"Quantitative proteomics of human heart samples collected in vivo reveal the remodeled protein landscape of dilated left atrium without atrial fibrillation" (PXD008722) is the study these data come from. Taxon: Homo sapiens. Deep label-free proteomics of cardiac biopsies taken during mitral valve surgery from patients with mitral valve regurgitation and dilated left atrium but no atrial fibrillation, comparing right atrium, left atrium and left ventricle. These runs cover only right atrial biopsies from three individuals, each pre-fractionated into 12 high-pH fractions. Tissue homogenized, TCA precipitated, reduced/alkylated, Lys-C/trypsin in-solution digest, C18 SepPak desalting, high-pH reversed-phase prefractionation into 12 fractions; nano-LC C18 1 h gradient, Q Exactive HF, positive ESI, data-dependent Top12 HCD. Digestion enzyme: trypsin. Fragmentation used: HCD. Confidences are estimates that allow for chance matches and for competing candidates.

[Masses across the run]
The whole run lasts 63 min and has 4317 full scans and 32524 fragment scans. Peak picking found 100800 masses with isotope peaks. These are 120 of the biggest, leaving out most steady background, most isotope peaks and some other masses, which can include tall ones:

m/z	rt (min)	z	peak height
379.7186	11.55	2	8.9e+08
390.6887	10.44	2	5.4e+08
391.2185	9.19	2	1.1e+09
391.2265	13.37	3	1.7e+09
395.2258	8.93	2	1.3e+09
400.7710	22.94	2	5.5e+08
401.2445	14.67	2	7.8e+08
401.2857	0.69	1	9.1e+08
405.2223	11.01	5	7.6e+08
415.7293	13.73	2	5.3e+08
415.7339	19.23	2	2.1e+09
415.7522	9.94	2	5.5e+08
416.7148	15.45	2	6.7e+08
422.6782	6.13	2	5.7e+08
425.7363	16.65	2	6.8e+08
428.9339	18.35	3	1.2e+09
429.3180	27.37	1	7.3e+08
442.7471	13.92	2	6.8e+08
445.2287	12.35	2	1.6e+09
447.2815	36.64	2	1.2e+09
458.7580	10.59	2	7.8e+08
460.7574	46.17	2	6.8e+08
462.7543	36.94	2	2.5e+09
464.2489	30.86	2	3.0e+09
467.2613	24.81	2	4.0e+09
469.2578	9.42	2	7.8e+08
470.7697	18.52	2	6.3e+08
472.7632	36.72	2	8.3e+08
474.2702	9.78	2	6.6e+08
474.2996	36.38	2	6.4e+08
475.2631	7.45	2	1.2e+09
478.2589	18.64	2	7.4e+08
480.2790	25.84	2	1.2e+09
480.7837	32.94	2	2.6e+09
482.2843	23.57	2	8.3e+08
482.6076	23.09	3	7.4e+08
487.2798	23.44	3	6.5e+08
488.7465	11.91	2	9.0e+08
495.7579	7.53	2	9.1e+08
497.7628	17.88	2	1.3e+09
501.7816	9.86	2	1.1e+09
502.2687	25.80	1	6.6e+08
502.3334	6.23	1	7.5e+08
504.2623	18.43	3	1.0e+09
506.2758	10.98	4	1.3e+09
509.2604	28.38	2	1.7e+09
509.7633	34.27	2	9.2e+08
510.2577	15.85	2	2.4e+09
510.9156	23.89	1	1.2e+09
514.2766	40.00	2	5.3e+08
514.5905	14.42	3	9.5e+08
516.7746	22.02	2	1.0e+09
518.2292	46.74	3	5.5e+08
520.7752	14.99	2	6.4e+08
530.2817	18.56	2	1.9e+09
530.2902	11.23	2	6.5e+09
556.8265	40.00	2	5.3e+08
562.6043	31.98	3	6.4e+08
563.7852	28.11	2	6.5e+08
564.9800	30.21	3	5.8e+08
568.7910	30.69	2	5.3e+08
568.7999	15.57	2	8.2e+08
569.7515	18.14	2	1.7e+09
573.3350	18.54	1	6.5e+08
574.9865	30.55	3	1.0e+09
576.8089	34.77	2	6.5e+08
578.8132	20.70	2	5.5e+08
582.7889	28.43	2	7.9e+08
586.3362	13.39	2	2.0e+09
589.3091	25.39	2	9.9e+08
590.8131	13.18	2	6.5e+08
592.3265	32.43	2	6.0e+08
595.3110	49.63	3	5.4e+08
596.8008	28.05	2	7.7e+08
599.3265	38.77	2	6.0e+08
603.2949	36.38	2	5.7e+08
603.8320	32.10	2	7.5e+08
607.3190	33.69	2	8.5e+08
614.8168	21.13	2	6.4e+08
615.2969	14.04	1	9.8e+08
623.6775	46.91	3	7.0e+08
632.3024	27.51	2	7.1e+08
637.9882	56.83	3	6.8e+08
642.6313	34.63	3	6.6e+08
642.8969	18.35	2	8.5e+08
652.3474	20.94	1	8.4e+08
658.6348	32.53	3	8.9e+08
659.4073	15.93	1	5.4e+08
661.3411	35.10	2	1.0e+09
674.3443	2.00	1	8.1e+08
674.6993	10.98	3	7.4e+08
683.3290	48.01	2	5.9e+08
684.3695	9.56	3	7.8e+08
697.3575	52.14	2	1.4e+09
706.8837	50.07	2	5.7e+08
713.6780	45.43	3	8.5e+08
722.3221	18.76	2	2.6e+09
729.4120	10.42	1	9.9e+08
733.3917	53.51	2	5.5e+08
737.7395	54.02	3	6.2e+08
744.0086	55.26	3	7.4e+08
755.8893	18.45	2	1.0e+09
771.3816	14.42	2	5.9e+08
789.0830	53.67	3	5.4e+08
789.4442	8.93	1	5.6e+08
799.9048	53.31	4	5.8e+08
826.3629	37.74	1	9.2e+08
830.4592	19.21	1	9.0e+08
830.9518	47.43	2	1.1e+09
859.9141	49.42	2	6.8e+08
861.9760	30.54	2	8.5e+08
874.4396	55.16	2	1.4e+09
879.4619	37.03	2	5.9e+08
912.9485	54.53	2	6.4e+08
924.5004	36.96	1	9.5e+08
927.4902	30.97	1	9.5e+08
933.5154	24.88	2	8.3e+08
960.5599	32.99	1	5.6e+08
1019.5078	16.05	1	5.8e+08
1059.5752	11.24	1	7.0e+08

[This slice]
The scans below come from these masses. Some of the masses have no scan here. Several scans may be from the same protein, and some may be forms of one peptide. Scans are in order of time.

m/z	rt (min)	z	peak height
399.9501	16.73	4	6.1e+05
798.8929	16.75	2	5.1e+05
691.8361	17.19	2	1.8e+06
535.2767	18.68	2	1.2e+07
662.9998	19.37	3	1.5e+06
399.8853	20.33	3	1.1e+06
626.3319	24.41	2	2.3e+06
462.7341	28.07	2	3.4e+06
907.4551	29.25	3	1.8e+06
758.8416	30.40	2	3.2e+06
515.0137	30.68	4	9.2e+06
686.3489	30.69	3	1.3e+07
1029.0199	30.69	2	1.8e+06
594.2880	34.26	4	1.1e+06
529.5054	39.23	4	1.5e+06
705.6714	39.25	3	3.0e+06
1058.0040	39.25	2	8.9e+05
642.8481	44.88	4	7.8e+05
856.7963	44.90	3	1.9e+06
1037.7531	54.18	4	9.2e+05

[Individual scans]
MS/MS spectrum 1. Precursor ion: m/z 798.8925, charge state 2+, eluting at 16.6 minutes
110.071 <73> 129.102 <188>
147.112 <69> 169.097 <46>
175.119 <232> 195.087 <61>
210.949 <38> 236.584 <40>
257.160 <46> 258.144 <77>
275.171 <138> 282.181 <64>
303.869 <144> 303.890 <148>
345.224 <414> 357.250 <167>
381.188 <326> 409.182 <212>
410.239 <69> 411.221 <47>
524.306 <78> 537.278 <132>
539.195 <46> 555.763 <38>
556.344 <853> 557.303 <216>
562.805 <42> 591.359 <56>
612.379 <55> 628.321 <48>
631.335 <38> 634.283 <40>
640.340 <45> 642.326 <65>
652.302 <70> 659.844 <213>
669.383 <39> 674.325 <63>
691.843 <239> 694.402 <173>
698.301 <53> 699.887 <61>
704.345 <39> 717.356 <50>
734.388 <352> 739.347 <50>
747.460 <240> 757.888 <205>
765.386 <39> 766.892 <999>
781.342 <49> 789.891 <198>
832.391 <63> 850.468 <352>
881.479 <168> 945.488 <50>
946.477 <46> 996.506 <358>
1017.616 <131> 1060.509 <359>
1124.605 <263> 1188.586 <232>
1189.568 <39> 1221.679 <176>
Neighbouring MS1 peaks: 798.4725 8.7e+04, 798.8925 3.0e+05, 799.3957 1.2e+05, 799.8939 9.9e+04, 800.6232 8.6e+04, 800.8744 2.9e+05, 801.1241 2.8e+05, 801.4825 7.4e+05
Fragment ions:
110.071  immonium H
175.119  y(1)
345.224  y(3)
381.188  a(4)
409.182  b(4)
537.278  b(5)
557.303  y(5)
634.283  b(6)-18
640.340  y(6)-64
652.302  b(6)
659.844  y(12)-64^2+
691.843  y(12)^2+
704.345  y(6)
765.386  b(7)
766.892  precursor-64^2+
789.891  precursor-18^2+
832.391  y(7)
881.479  y(8)-64
945.488  y(8)
996.506  y(9)-64
1060.509  y(9)
1124.605  y(10)-64
1188.586  y(10)
Best candidate: VDGHKDIQM[Oxidation]PDGIR 0.99
Protein: Cytoplasmic dynein 1 heavy chain 1 (DYNC1H1, Q14204)

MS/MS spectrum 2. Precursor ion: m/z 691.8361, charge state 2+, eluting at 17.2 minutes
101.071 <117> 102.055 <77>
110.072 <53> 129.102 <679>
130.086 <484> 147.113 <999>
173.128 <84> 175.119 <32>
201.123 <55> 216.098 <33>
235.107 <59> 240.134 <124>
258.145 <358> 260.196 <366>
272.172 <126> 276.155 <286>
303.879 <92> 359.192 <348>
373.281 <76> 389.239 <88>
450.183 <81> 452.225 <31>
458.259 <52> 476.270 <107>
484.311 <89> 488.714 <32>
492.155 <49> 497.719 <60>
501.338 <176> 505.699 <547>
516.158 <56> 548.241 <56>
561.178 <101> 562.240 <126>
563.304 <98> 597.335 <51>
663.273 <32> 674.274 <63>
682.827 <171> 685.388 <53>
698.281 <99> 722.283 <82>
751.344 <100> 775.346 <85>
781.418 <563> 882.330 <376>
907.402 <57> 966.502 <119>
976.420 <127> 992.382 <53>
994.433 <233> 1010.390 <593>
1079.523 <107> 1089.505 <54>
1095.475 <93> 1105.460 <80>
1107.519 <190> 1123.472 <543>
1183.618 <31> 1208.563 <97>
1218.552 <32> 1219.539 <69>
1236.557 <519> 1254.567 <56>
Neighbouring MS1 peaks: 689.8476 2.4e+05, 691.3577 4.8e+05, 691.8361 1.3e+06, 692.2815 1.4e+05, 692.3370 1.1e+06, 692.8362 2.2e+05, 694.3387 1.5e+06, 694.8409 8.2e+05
Fragment ions:
101.071  immonium Q
102.055  immonium E
129.102  y(1)-18
130.086  y(1)-17
147.113  y(1)
240.134  b(2)-18
258.145  b(2)
276.155  y(2)
682.827  precursor-18^2+
751.344  b(6)
1079.523  a(9)
1089.505  b(9)-18
1107.519  b(9)
1208.563  a(10)
1218.552  b(10)-18
1219.539  b(10)-17
1236.557  b(10)
1254.567  y(10)
Best candidate: KEAQYMLENEK 0.50
Protein: Monocarboxylate transporter 7 (SLC16A6, O15403), if the peptide is right

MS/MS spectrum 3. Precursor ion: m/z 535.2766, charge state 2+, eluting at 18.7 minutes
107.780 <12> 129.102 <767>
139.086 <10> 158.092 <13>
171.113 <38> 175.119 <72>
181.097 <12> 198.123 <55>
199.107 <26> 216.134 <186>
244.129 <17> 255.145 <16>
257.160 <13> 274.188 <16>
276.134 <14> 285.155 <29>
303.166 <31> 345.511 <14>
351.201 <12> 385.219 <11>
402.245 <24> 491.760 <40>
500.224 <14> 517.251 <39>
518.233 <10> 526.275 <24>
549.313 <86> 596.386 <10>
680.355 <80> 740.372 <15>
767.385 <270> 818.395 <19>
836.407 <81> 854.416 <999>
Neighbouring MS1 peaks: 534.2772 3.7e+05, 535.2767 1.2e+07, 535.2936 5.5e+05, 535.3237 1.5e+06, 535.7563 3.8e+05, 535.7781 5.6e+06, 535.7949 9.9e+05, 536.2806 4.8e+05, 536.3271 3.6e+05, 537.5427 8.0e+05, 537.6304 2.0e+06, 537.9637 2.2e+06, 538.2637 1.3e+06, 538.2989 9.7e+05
Fragment ions:
158.092  y(1)-17
175.119  y(1)
198.123  b(2)-18
199.107  b(2)-17
216.134  b(2)
257.160  y(2)-17
274.188  y(2)
276.134  int FQ
285.155  b(3)-18
303.166  b(3)
385.219  y(3)-17
402.245  y(3)
491.760  y(8)^2+
526.275  precursor-18^2+
549.313  y(4)
680.355  y(5)
767.385  y(6)
836.407  y(7)-18
854.416  y(7)
Best candidate: SKSSMFQVR 0.99
Protein: Platelet glycoprotein 4 (CD36, P16671)

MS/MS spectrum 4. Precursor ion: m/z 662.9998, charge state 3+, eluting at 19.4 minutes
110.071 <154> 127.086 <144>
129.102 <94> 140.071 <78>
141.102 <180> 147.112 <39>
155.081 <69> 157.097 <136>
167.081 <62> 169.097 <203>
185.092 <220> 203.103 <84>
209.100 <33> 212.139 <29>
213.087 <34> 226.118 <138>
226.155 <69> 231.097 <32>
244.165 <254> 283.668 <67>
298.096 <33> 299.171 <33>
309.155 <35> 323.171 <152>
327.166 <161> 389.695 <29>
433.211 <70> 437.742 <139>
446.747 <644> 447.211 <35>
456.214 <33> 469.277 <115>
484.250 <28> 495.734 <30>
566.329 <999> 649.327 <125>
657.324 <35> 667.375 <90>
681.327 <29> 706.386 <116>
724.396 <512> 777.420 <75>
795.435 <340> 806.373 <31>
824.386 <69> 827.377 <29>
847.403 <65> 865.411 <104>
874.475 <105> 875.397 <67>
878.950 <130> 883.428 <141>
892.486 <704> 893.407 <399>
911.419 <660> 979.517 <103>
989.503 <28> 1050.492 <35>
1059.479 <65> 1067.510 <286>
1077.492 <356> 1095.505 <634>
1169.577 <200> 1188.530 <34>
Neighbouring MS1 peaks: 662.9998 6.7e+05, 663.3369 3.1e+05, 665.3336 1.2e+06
Fragment ions:
129.102  y(1)-18
141.102  int PA-28
147.112  y(1)
157.097  int SP-28
167.081  int SP-18
169.097  int PA
185.092  int SP
203.103  a(2)
213.087  b(2)-18
226.118  int PQ
226.155  y(2)-18
231.097  b(2)
244.165  y(2)
283.668  y(5)^2+
323.171  int PPQ
327.166  int PAGT
437.742  y(9)-18^2+
446.747  y(9)^2+
447.211  b(9)-18^2+
456.214  b(9)^2+
469.277  y(4)
484.250  b(4)
495.734  b(10)-18^2+
566.329  y(5)
657.324  precursor-17^3+
667.375  y(6)
706.386  y(7)-18
724.396  y(7)
777.420  y(8)-18
795.435  y(8)
806.373  b(8)-18
824.386  b(8)
874.475  y(9)-18
878.950  y(18)^2+
883.428  a(9)
892.486  y(9)
893.407  b(9)-18
911.419  b(9)
979.517  y(10)
1067.510  a(11)
1077.492  b(11)-18
1095.505  b(11)
Best candidate: ETPRPEGGSPSPAGTPPQPK 0.99
Protein: Junctophilin-2 (JPH2, Q9BR39)

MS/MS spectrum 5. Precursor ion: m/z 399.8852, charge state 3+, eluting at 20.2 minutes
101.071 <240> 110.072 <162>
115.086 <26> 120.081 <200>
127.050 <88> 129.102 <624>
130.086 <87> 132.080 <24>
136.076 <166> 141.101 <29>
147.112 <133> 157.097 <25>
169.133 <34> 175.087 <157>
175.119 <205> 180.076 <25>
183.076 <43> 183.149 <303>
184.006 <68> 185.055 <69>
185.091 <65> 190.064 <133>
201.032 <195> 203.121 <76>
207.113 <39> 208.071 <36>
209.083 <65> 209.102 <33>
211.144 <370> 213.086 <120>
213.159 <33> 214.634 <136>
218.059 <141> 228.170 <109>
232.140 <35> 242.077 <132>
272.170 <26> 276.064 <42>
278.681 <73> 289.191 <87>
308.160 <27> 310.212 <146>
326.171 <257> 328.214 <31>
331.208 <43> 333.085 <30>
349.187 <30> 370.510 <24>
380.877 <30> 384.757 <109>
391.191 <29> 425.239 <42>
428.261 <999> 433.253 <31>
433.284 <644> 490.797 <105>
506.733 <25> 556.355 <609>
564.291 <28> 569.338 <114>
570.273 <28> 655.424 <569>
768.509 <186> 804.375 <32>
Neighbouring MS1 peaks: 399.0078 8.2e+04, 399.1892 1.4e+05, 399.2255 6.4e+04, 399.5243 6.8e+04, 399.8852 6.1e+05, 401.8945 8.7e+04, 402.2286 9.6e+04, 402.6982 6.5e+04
Fragment ions:
129.102  int VG-28
157.097  int VG
175.119  y(1)
183.149  int PL-28
185.091  int DP-28
190.064  a(2)
211.144  int PL
213.086  int DP
213.159  int LV
214.634  y(4)^2+
218.059  b(2)
228.170  int VK
232.140  y(2)
276.064  int C[Carbamidomethyl]D
278.681  y(5)^2+
289.191  y(8)^3+
310.212  int PLV
326.171  int DPL
328.214  y(6)^2+
331.208  y(3)
333.085  b(3)
380.877  y(10)^3+
384.757  y(7)^2+
425.239  int DPLV
428.261  y(4)
433.284  y(8)^2+
490.797  y(9)^2+
556.355  y(5)
655.424  y(6)
768.509  y(7)
Best candidate: GC[Carbamidomethyl]DPLVKPVGR 0.99
Protein: ADAMTS-like protein 2 (ADAMTSL2, Q86TH1)

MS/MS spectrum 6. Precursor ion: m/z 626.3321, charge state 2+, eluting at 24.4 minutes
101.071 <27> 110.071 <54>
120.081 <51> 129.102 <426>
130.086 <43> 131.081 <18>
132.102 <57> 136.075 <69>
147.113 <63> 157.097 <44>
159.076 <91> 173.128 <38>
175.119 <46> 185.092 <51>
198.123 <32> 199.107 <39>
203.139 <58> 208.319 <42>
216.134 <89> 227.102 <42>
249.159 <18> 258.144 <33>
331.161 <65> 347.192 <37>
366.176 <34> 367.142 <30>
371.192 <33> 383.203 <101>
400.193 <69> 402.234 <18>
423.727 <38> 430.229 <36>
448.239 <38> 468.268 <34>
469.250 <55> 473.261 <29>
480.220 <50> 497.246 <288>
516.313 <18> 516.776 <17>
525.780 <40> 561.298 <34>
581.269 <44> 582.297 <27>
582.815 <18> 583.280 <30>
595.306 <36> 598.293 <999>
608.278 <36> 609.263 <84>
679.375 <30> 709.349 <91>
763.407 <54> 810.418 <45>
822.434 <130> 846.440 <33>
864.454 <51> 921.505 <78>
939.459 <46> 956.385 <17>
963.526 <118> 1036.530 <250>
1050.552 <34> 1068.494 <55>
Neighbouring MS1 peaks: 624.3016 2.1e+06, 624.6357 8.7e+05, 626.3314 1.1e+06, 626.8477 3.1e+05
Fragment ions:
120.081  immonium F
129.102  y(1)-18
130.086  y(1)-17
147.113  y(1)
198.123  b(2)-18
199.107  b(2)-17
216.134  b(2)
258.144  y(2)-18
331.161  b(3)
347.192  y(3)
402.234  a(4)
430.229  b(4)
448.239  y(4)
582.815  y(10)^2+
595.306  y(5)
709.349  y(6)
822.434  y(7)
921.505  y(8)
1036.530  y(9)
Best candidate: SKDVINFTAEK 0.99
Protein: Molybdopterin synthase catalytic subunit (MOCS2, O96007)

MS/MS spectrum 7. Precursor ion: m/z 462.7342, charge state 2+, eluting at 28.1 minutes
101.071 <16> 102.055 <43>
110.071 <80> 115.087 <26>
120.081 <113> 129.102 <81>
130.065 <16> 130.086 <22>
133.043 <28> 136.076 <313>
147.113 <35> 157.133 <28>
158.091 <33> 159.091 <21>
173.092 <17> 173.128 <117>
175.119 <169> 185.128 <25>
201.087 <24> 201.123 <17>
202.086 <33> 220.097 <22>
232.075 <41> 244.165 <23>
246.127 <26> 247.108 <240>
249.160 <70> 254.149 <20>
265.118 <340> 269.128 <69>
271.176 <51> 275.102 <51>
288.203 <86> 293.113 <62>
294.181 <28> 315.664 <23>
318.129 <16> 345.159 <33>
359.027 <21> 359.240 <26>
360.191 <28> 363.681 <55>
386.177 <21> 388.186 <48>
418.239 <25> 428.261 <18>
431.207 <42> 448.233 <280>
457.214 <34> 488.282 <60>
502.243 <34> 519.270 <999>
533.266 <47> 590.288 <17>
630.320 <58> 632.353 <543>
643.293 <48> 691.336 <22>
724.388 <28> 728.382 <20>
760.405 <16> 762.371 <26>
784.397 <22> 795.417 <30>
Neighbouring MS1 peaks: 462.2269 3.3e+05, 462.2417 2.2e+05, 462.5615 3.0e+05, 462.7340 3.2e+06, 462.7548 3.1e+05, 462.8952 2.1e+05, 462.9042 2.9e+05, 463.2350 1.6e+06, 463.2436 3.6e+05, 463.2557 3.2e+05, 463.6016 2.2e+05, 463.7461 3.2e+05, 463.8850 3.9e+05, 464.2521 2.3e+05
Fragment ions:
102.055  a(1)
133.043  immonium C(cam)
136.076  immonium Y
157.133  int IA-28
158.091  y(1)-17
175.119  y(1)
185.128  int IA
232.075  int AC[Carbamidomethyl]
265.118  a(2)
271.176  y(2)-17
275.102  b(2)-18
288.203  y(2)
293.113  b(2)
345.159  int IAC[Carbamidomethyl]
388.186  b(3)-18
431.207  y(3)-17
448.233  y(3)
502.243  y(4)-17
519.270  y(4)
632.353  y(5)
795.417  y(6)
Best candidate: EYIAC[Carbamidomethyl]LR 0.99
Protein: Leucine-rich repeat flightless-interacting protein 2 (LRRFIP2, Q9Y608)

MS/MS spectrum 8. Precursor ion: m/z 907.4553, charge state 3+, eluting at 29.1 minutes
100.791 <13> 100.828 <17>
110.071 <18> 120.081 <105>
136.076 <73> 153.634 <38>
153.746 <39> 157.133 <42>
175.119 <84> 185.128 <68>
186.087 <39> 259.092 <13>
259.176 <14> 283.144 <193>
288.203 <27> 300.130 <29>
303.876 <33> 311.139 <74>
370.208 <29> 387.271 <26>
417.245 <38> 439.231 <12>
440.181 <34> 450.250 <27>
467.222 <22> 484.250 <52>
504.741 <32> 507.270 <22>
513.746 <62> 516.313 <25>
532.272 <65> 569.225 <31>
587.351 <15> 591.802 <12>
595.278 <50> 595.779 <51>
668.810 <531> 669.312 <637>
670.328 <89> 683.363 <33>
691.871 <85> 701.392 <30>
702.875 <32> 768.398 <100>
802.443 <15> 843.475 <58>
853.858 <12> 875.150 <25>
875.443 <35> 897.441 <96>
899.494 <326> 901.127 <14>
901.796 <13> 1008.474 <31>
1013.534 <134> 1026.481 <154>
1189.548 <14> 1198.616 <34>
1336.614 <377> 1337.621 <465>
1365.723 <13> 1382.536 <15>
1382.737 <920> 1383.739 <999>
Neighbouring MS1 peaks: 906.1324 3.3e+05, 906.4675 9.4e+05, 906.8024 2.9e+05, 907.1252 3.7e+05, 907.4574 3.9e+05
Fragment ions:
110.071  immonium H
120.081  immonium F
136.076  immonium Y
175.119  y(1)
259.092  int EE
283.144  int FY-28
311.139  int FY
417.245  y(3)
439.231  int KFY
440.181  int FYE
504.741  y(8)-18^2+
513.746  y(8)^2+
532.272  y(4)
569.225  int FYEE
595.278  y(9)^2+
595.779  y(9)^2+ 13C
668.810  y(10)^2+
669.312  y(10)^2+ 13C
683.363  b(12)-18^2+
768.398  y(6)
897.441  y(7)
1008.474  y(8)-18
1026.481  y(8)
1189.548  y(9)
1336.614  y(10)
1337.621  y(10) 13C
1365.723  b(12)-18
1383.739  b(12)
Best candidate: NLQVKC[Carbamidomethyl]AQIEAKFYEEVHDLER isolated at M+1 0.90
Protein: Nucleosome assembly protein 1-like 1 (NAP1L1, P55209)

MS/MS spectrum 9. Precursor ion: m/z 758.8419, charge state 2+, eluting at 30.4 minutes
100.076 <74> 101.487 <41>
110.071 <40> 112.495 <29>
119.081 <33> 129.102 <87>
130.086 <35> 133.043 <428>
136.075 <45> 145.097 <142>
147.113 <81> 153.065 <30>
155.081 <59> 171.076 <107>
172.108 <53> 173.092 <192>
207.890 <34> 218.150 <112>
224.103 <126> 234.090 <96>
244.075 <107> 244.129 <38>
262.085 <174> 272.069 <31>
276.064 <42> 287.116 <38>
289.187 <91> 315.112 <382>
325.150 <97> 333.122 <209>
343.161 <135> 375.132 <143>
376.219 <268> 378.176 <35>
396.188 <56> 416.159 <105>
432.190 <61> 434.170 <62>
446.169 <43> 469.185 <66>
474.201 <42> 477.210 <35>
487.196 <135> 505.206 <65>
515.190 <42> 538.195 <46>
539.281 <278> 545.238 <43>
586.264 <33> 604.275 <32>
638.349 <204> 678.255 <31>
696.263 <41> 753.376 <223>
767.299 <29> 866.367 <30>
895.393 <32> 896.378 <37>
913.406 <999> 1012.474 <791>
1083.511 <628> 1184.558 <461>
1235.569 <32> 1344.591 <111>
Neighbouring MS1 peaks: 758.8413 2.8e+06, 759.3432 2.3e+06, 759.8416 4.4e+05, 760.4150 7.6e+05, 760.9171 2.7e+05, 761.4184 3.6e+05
Fragment ions:
129.102  y(1)-18
130.086  y(1)-17
133.043  immonium C(cam)
136.075  immonium Y
145.097  a(2)
147.113  y(1)
155.081  b(2)-18
173.092  b(2)
218.150  y(2)
234.090  int TC[Carbamidomethyl]-28
244.075  int TC[Carbamidomethyl]-18
262.085  int TC[Carbamidomethyl]
276.064  int C[Carbamidomethyl]D
289.187  y(3)
315.112  b(3)-18
333.122  b(3)
375.132  int VC[Carbamidomethyl]D
376.219  y(4)
416.159  b(4)-18
432.190  int C[Carbamidomethyl]TAV
434.170  b(4)
446.169  int AVC[Carbamidomethyl]D
474.201  int VC[Carbamidomethyl]DV
477.210  a(5)
487.196  b(5)-18
505.206  b(5)
538.195  int C[Carbamidomethyl]DVY
539.281  y(5)
586.264  b(6)-18
604.275  b(6)
638.349  y(6)
753.376  y(7)
895.393  y(8)-18
896.378  y(8)-17
913.406  y(8)
1012.474  y(9)
1083.511  y(10)
1184.558  y(11)
1344.591  y(12)
Best candidate: ATC[Carbamidomethyl]TAVC[Carbamidomethyl]DVYSAAK 0.99
Protein: Perilipin-5 (PLIN5, Q00G26)

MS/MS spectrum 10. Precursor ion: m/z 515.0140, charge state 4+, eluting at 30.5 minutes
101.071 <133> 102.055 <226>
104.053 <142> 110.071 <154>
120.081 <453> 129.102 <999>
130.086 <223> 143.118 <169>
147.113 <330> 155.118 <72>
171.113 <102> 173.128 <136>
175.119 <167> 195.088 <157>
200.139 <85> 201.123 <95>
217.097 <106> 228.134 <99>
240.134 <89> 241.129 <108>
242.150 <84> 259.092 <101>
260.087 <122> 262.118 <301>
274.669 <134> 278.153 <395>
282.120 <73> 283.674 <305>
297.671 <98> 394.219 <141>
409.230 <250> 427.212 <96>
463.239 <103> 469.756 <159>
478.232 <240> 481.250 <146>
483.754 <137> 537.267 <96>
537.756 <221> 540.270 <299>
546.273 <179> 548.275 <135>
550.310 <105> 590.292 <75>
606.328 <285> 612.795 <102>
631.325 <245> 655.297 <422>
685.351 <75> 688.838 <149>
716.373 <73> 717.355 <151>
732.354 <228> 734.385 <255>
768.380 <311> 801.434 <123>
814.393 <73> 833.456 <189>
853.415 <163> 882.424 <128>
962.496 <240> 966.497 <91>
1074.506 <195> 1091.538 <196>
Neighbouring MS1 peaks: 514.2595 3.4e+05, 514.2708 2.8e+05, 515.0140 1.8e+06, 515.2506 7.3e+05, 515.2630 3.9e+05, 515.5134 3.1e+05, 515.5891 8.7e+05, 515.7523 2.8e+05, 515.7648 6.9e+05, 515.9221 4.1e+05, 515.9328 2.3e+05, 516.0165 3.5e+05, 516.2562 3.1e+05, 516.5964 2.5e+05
Fragment ions:
101.071  immonium Q
102.055  immonium E
104.053  immonium M
110.071  immonium H
120.081  b(3)-18^2+
129.102  y(1)-18
130.086  y(1)-17
143.118  int GL-28
147.113  y(1)
171.113  int GL
173.128  int SL-28
195.088  int GH
200.139  b(2)
201.123  int SL
228.134  int VQ
240.134  b(3)-17
241.129  b(5)^2+
259.092  int EE
260.087  int SDG
278.153  y(2)
282.120  int GHS
297.671  b(6)^2+
394.219  b(4)
427.212  b(9)^2+
463.239  b(5)-18
478.232  y(4)
481.250  b(5)
483.754  b(10)^2+
537.267  y(9)-18^2+
537.756  y(9)-17^2+
546.273  y(9)^2+
548.275  b(11)^2+
606.328  y(5)
612.795  b(12)^2+
631.325  y(11)^2+
688.838  y(12)^2+
716.373  y(6)-18
717.355  y(6)-17
732.354  y(13)^2+
734.385  y(6)
833.456  y(7)
853.415  b(9)
962.496  y(8)
966.497  b(10)
1074.506  y(9)-17
1091.538  y(9)
Best candidate: AKGHSLSDGLEEVQKAEMK 0.99
Protein: Metaxin-2 (MTX2, O75431)

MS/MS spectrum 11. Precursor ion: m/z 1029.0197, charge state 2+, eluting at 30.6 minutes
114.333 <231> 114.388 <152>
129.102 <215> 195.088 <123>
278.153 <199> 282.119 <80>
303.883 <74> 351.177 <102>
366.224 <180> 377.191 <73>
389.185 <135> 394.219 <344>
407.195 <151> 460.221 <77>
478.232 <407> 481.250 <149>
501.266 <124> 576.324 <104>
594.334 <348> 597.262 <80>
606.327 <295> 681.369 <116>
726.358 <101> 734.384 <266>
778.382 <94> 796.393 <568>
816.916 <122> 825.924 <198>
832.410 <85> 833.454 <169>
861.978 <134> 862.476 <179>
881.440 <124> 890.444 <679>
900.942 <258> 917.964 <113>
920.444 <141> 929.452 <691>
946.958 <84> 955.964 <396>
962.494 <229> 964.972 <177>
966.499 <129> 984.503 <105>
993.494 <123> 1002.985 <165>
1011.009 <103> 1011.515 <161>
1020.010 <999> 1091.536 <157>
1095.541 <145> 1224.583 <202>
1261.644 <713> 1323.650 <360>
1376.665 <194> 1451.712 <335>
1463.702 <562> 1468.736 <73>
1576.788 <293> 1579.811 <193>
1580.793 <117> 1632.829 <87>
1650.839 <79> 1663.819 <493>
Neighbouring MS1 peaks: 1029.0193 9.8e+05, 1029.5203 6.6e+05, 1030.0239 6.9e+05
The same neutral mass as scan 10, at another charge and at about the same time. Recurring here: that scan's b(10), y(2), y(4), y(5), y(6), y(7), y(8) and y(9).
Fragment ions:
129.102  y(1)-18
195.088  int GH
278.153  y(2)
282.119  int GHS
366.224  a(4)
377.191  b(4)-17
389.185  y(3)-18
394.219  b(4)
407.195  y(3)
460.221  y(4)-18
478.232  y(4)
481.250  b(5)
576.324  b(6)-18
594.334  b(6)
606.327  y(5)
681.369  b(7)
726.358  b(14)^2+
734.384  y(6)
778.382  b(8)-18
796.393  b(8)
816.916  b(16)-18^2+
825.924  b(16)^2+
832.410  y(15)^2+
833.454  y(7)
881.440  b(17)-18^2+
890.444  b(17)^2+
900.942  y(16)^2+
920.444  y(17)-18^2+
929.452  y(17)^2+
946.958  b(18)-18^2+
955.964  b(18)^2+
962.494  y(8)
966.499  b(10)
984.503  y(18)-18^2+
993.494  y(18)^2+
1020.010  precursor-18^2+
1091.536  y(9)
1095.541  b(11)
1224.583  b(12)
1261.644  y(11)
1323.650  b(13)
1376.665  y(12)
1451.712  b(14)
1463.702  y(13)
1576.788  y(14)
1579.811  b(15)
1632.829  b(16)-18
1650.839  b(16)
1663.819  y(15)
Best candidate: AKGHSLSDGLEEVQKAEMK 0.99
Protein: Metaxin-2 (MTX2, O75431)

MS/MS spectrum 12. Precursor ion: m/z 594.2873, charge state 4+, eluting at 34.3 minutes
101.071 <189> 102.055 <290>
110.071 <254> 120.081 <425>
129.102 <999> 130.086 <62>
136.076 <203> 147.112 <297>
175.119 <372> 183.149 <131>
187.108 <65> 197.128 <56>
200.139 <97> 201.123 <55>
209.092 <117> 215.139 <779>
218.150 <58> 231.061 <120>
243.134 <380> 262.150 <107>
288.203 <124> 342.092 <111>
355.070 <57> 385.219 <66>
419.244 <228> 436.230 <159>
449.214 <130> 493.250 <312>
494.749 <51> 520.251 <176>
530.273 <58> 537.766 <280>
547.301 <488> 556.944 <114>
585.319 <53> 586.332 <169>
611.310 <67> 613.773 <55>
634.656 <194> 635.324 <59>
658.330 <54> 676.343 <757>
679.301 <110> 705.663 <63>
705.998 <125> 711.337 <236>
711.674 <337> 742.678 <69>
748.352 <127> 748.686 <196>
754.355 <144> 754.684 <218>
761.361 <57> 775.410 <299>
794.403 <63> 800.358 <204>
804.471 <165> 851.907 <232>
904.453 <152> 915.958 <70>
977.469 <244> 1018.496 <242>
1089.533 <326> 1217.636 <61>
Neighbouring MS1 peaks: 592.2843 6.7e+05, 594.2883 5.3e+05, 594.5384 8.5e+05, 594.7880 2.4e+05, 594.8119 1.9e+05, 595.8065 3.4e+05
Fragment ions:
101.071  immonium Q
102.055  immonium E
175.119  y(1)
200.139  int AK
215.139  a(2)
231.061  int DD
243.134  b(2)
288.203  y(2)
385.219  int QQK
419.244  y(3)
530.273  y(4)-17
547.301  y(4)
634.656  y(16)^3+
658.330  y(5)-18
676.343  y(5)
711.337  y(18)^3+
711.674  y(18)^3+ 13C
754.355  y(19)^3+
754.684  y(19)^3+ 13C
775.410  y(6)
794.403  y(13)^2+
800.358  b(14)^2+
851.907  y(14)^2+
904.453  y(7)
915.958  y(15)^2+
1018.496  y(8)
1089.533  y(9)
1217.636  y(10)
Best candidate: LEDDAKDNQQKANEVEQMIR 0.99
Protein: Cytoplasmic dynein 1 heavy chain 1 (DYNC1H1, Q14204)

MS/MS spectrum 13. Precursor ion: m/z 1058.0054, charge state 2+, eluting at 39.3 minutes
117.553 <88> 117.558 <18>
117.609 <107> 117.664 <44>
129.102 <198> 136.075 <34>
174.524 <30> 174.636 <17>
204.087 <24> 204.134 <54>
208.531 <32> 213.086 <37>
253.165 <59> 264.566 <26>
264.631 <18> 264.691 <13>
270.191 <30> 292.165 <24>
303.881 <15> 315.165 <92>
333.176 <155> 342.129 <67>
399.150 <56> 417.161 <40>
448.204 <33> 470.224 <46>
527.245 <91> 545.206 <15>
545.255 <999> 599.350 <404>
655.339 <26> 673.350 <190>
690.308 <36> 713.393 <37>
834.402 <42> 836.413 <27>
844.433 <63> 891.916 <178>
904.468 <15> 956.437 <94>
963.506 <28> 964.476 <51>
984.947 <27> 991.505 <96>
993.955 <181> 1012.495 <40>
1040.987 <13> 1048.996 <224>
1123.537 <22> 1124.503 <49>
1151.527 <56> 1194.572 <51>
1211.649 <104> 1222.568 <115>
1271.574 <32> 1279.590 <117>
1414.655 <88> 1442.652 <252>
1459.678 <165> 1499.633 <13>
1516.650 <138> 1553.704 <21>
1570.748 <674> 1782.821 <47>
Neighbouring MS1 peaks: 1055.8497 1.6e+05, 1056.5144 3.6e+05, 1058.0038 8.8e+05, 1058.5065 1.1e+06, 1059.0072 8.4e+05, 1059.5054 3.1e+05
Fragment ions:
129.102  y(1)-18
136.075  immonium Y
204.134  y(2)
213.086  int PD
253.165  b(2)-17
270.191  b(2)
292.165  int YK
315.165  y(3)-18
333.176  y(3)
342.129  int PDE
399.150  int PDEG
448.204  y(4)
470.224  int KPDE
527.245  y(5)-18
545.255  y(5)
599.350  b(5)
655.339  y(6)-18
673.350  y(6)
713.393  b(6)
834.402  b(14)^2+
836.413  y(7)
844.433  b(7)
891.916  b(15)^2+
956.437  b(16)^2+
963.506  a(8)
964.476  y(9)
984.947  b(17)^2+
991.505  b(8)
1048.996  precursor-18^2+
1123.537  a(9)
1124.503  y(10)
1151.527  b(9)
1194.572  a(10)
1222.568  b(10)
1271.574  y(11)
1279.590  b(11)
1414.655  a(12)
1442.652  b(12)
1499.633  y(13)-17
1516.650  y(13)
1570.748  b(13)
1782.821  b(15)
Best candidate: IRITDNMFC[Carbamidomethyl]AGYKPDEGK 0.99
Protein: Prothrombin (F2, P00734)

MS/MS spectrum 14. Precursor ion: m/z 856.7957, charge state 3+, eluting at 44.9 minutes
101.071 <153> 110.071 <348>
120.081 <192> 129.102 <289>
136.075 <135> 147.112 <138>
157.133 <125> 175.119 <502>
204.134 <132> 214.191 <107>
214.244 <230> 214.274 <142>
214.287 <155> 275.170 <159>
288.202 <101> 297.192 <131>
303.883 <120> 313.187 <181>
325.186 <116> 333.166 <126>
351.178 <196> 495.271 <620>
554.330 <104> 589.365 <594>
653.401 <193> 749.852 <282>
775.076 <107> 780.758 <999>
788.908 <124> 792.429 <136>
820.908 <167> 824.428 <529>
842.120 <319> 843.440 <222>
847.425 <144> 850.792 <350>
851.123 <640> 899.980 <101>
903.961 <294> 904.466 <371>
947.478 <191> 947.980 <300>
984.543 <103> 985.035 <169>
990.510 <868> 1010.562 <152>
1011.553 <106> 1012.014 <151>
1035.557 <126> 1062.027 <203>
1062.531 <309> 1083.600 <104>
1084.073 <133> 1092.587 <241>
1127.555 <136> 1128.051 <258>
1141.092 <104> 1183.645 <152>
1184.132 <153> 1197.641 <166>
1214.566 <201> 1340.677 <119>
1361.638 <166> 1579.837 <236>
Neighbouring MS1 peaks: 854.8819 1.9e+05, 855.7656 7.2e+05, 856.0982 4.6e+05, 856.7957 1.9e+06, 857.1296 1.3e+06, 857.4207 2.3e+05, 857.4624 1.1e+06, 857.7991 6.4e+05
Fragment ions:
101.071  immonium Q
175.119  y(1)
288.202  y(2)
495.271  y(8)^2+
589.365  y(5)
780.758  y(21)^3+
843.440  y(15)^2+
850.792  precursor-18^3+
851.123  precursor-17^3+
899.980  y(16)^2+
984.543  b(9)
985.035  y(18)^2+
990.510  b(18)^2+
1035.557  y(19)^2+
1083.600  b(10)
1084.073  y(20)-17^2+
1092.587  y(20)^2+
1141.092  b(21)^2+
1197.641  b(22)^2+
1340.677  y(12)-17
1579.837  b(15)
Best candidate: LDRNTGLITVQGPVDREDLSTLR 0.99
Protein: Protocadherin-1 (PCDH1, Q08174)

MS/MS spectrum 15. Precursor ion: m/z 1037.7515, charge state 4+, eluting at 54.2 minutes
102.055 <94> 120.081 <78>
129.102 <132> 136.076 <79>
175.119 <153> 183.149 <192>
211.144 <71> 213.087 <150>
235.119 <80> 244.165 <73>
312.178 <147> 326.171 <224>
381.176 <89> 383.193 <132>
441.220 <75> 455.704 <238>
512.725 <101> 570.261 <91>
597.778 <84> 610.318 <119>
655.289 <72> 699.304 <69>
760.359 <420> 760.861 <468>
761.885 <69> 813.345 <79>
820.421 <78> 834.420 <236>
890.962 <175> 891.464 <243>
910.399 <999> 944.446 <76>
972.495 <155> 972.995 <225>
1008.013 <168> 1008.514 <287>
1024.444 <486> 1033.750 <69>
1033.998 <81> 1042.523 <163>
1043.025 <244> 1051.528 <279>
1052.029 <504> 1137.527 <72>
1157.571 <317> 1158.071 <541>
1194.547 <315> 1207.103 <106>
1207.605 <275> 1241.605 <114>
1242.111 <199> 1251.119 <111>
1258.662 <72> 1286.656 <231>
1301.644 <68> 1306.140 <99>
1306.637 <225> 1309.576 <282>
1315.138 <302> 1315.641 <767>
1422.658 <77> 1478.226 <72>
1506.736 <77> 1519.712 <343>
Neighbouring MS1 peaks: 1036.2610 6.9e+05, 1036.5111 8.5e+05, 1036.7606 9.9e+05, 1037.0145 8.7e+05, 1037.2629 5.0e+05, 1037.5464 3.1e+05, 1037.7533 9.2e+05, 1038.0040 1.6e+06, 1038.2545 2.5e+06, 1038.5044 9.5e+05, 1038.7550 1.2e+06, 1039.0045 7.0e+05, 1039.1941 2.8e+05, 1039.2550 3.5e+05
Fragment ions:
102.055  immonium E
120.081  immonium F
136.076  immonium Y
175.119  y(1)
183.149  int LP-28
211.144  int LP
213.087  int PD
235.119  int PH
312.178  y(2)
326.171  int PID
383.193  int PIDG
441.220  y(3)
455.704  y(7)^2+
512.725  y(8)^2+
570.261  y(4)
597.778  y(10)^2+
610.318  int PIDGLN
655.289  y(11)^2+
699.304  y(5)
760.359  y(13)^2+
760.861  y(13)^2+ 13C
813.345  y(6)
834.420  b(14)^2+
890.962  b(15)^2+
891.464  b(15)^2+ 13C
910.399  y(7)
972.495  b(16)^2+
972.995  b(16)^2+ 13C
1008.013  b(17)^2+
1008.514  b(17)^2+ 13C
1024.444  y(8)
1042.523  b(18)-18^2+
1043.025  b(18)-17^2+
1051.528  b(18)^2+
1052.029  b(18)^2+ 13C
1137.527  y(9)
1157.571  b(20)^2+
1158.071  b(20)^2+ 13C
1194.547  y(10)
1207.103  b(21)^2+
1207.605  b(21)^2+ 13C
1241.605  b(22)-18^2+
1242.111  b(22)-17^2+
1258.662  a(11)
1286.656  b(11)
1306.140  b(23)-18^2+
1306.637  b(23)-17^2+
1309.576  y(11)
1315.138  b(23)^2+
1315.641  b(23)^2+ 13C
1422.658  y(12)
1519.712  y(13)
Best candidate: C[Pyro-carbamidomethyl]KEGRPVYISLPHFLYASPDVSEPIDGLNPNEEEHR 0.60
Protein: Platelet glycoprotein 4 (CD36, P16671), if the peptide is right

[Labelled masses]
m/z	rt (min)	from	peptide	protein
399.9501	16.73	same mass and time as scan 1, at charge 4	VDGHKDIQM[Oxidation]PDGIR	DYNC1H1
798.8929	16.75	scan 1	VDGHKDIQM[Oxidation]PDGIR	DYNC1H1
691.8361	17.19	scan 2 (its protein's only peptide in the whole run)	KEAQYMLENEK (only a guess)	SLC16A6, if the peptide is right (rests on one peptide)
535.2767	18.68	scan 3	SKSSMFQVR	CD36
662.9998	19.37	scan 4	ETPRPEGGSPSPAGTPPQPK	JPH2
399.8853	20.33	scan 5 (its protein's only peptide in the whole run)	GC[Carbamidomethyl]DPLVKPVGR	ADAMTSL2 (rests on one peptide)
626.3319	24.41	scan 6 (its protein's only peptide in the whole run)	SKDVINFTAEK	MOCS2 (rests on one peptide)
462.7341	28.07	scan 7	EYIAC[Carbamidomethyl]LR	LRRFIP2
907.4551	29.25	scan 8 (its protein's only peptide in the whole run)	NLQVKC[Carbamidomethyl]AQIEAKFYEEVHDLER isolated at M+1	NAP1L1 (rests on one peptide)
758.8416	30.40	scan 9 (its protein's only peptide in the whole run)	ATC[Carbamidomethyl]TAVC[Carbamidomethyl]DVYSAAK	PLIN5 (rests on one peptide)
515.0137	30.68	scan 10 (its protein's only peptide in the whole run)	AKGHSLSDGLEEVQKAEMK	MTX2 (rests on one peptide)
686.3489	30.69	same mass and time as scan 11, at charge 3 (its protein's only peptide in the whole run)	AKGHSLSDGLEEVQKAEMK	MTX2 (rests on one peptide)
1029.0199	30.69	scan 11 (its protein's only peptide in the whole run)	AKGHSLSDGLEEVQKAEMK	MTX2 (rests on one peptide)
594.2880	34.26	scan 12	LEDDAKDNQQKANEVEQMIR	DYNC1H1
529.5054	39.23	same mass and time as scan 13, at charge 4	IRITDNMFC[Carbamidomethyl]AGYKPDEGK	F2
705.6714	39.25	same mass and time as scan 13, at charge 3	IRITDNMFC[Carbamidomethyl]AGYKPDEGK	F2
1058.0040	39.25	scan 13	IRITDNMFC[Carbamidomethyl]AGYKPDEGK	F2
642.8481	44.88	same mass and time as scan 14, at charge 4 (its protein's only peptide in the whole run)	LDRNTGLITVQGPVDREDLSTLR	PCDH1 (rests on one peptide)
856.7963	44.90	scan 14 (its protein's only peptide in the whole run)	LDRNTGLITVQGPVDREDLSTLR	PCDH1 (rests on one peptide)
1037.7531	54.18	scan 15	C[Pyro-carbamidomethyl]KEGRPVYISLPHFLYASPDVSEPIDGLNPNEEEHR (uncertain)	CD36, if the peptide is right

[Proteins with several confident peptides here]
- Scans 1 and 12: 2 peptides of Cytoplasmic dynein 1 heavy chain 1 (DYNC1H1, Q14204). These scans cover residues 3419-3438 and 4288-4301 of its 4646 residues.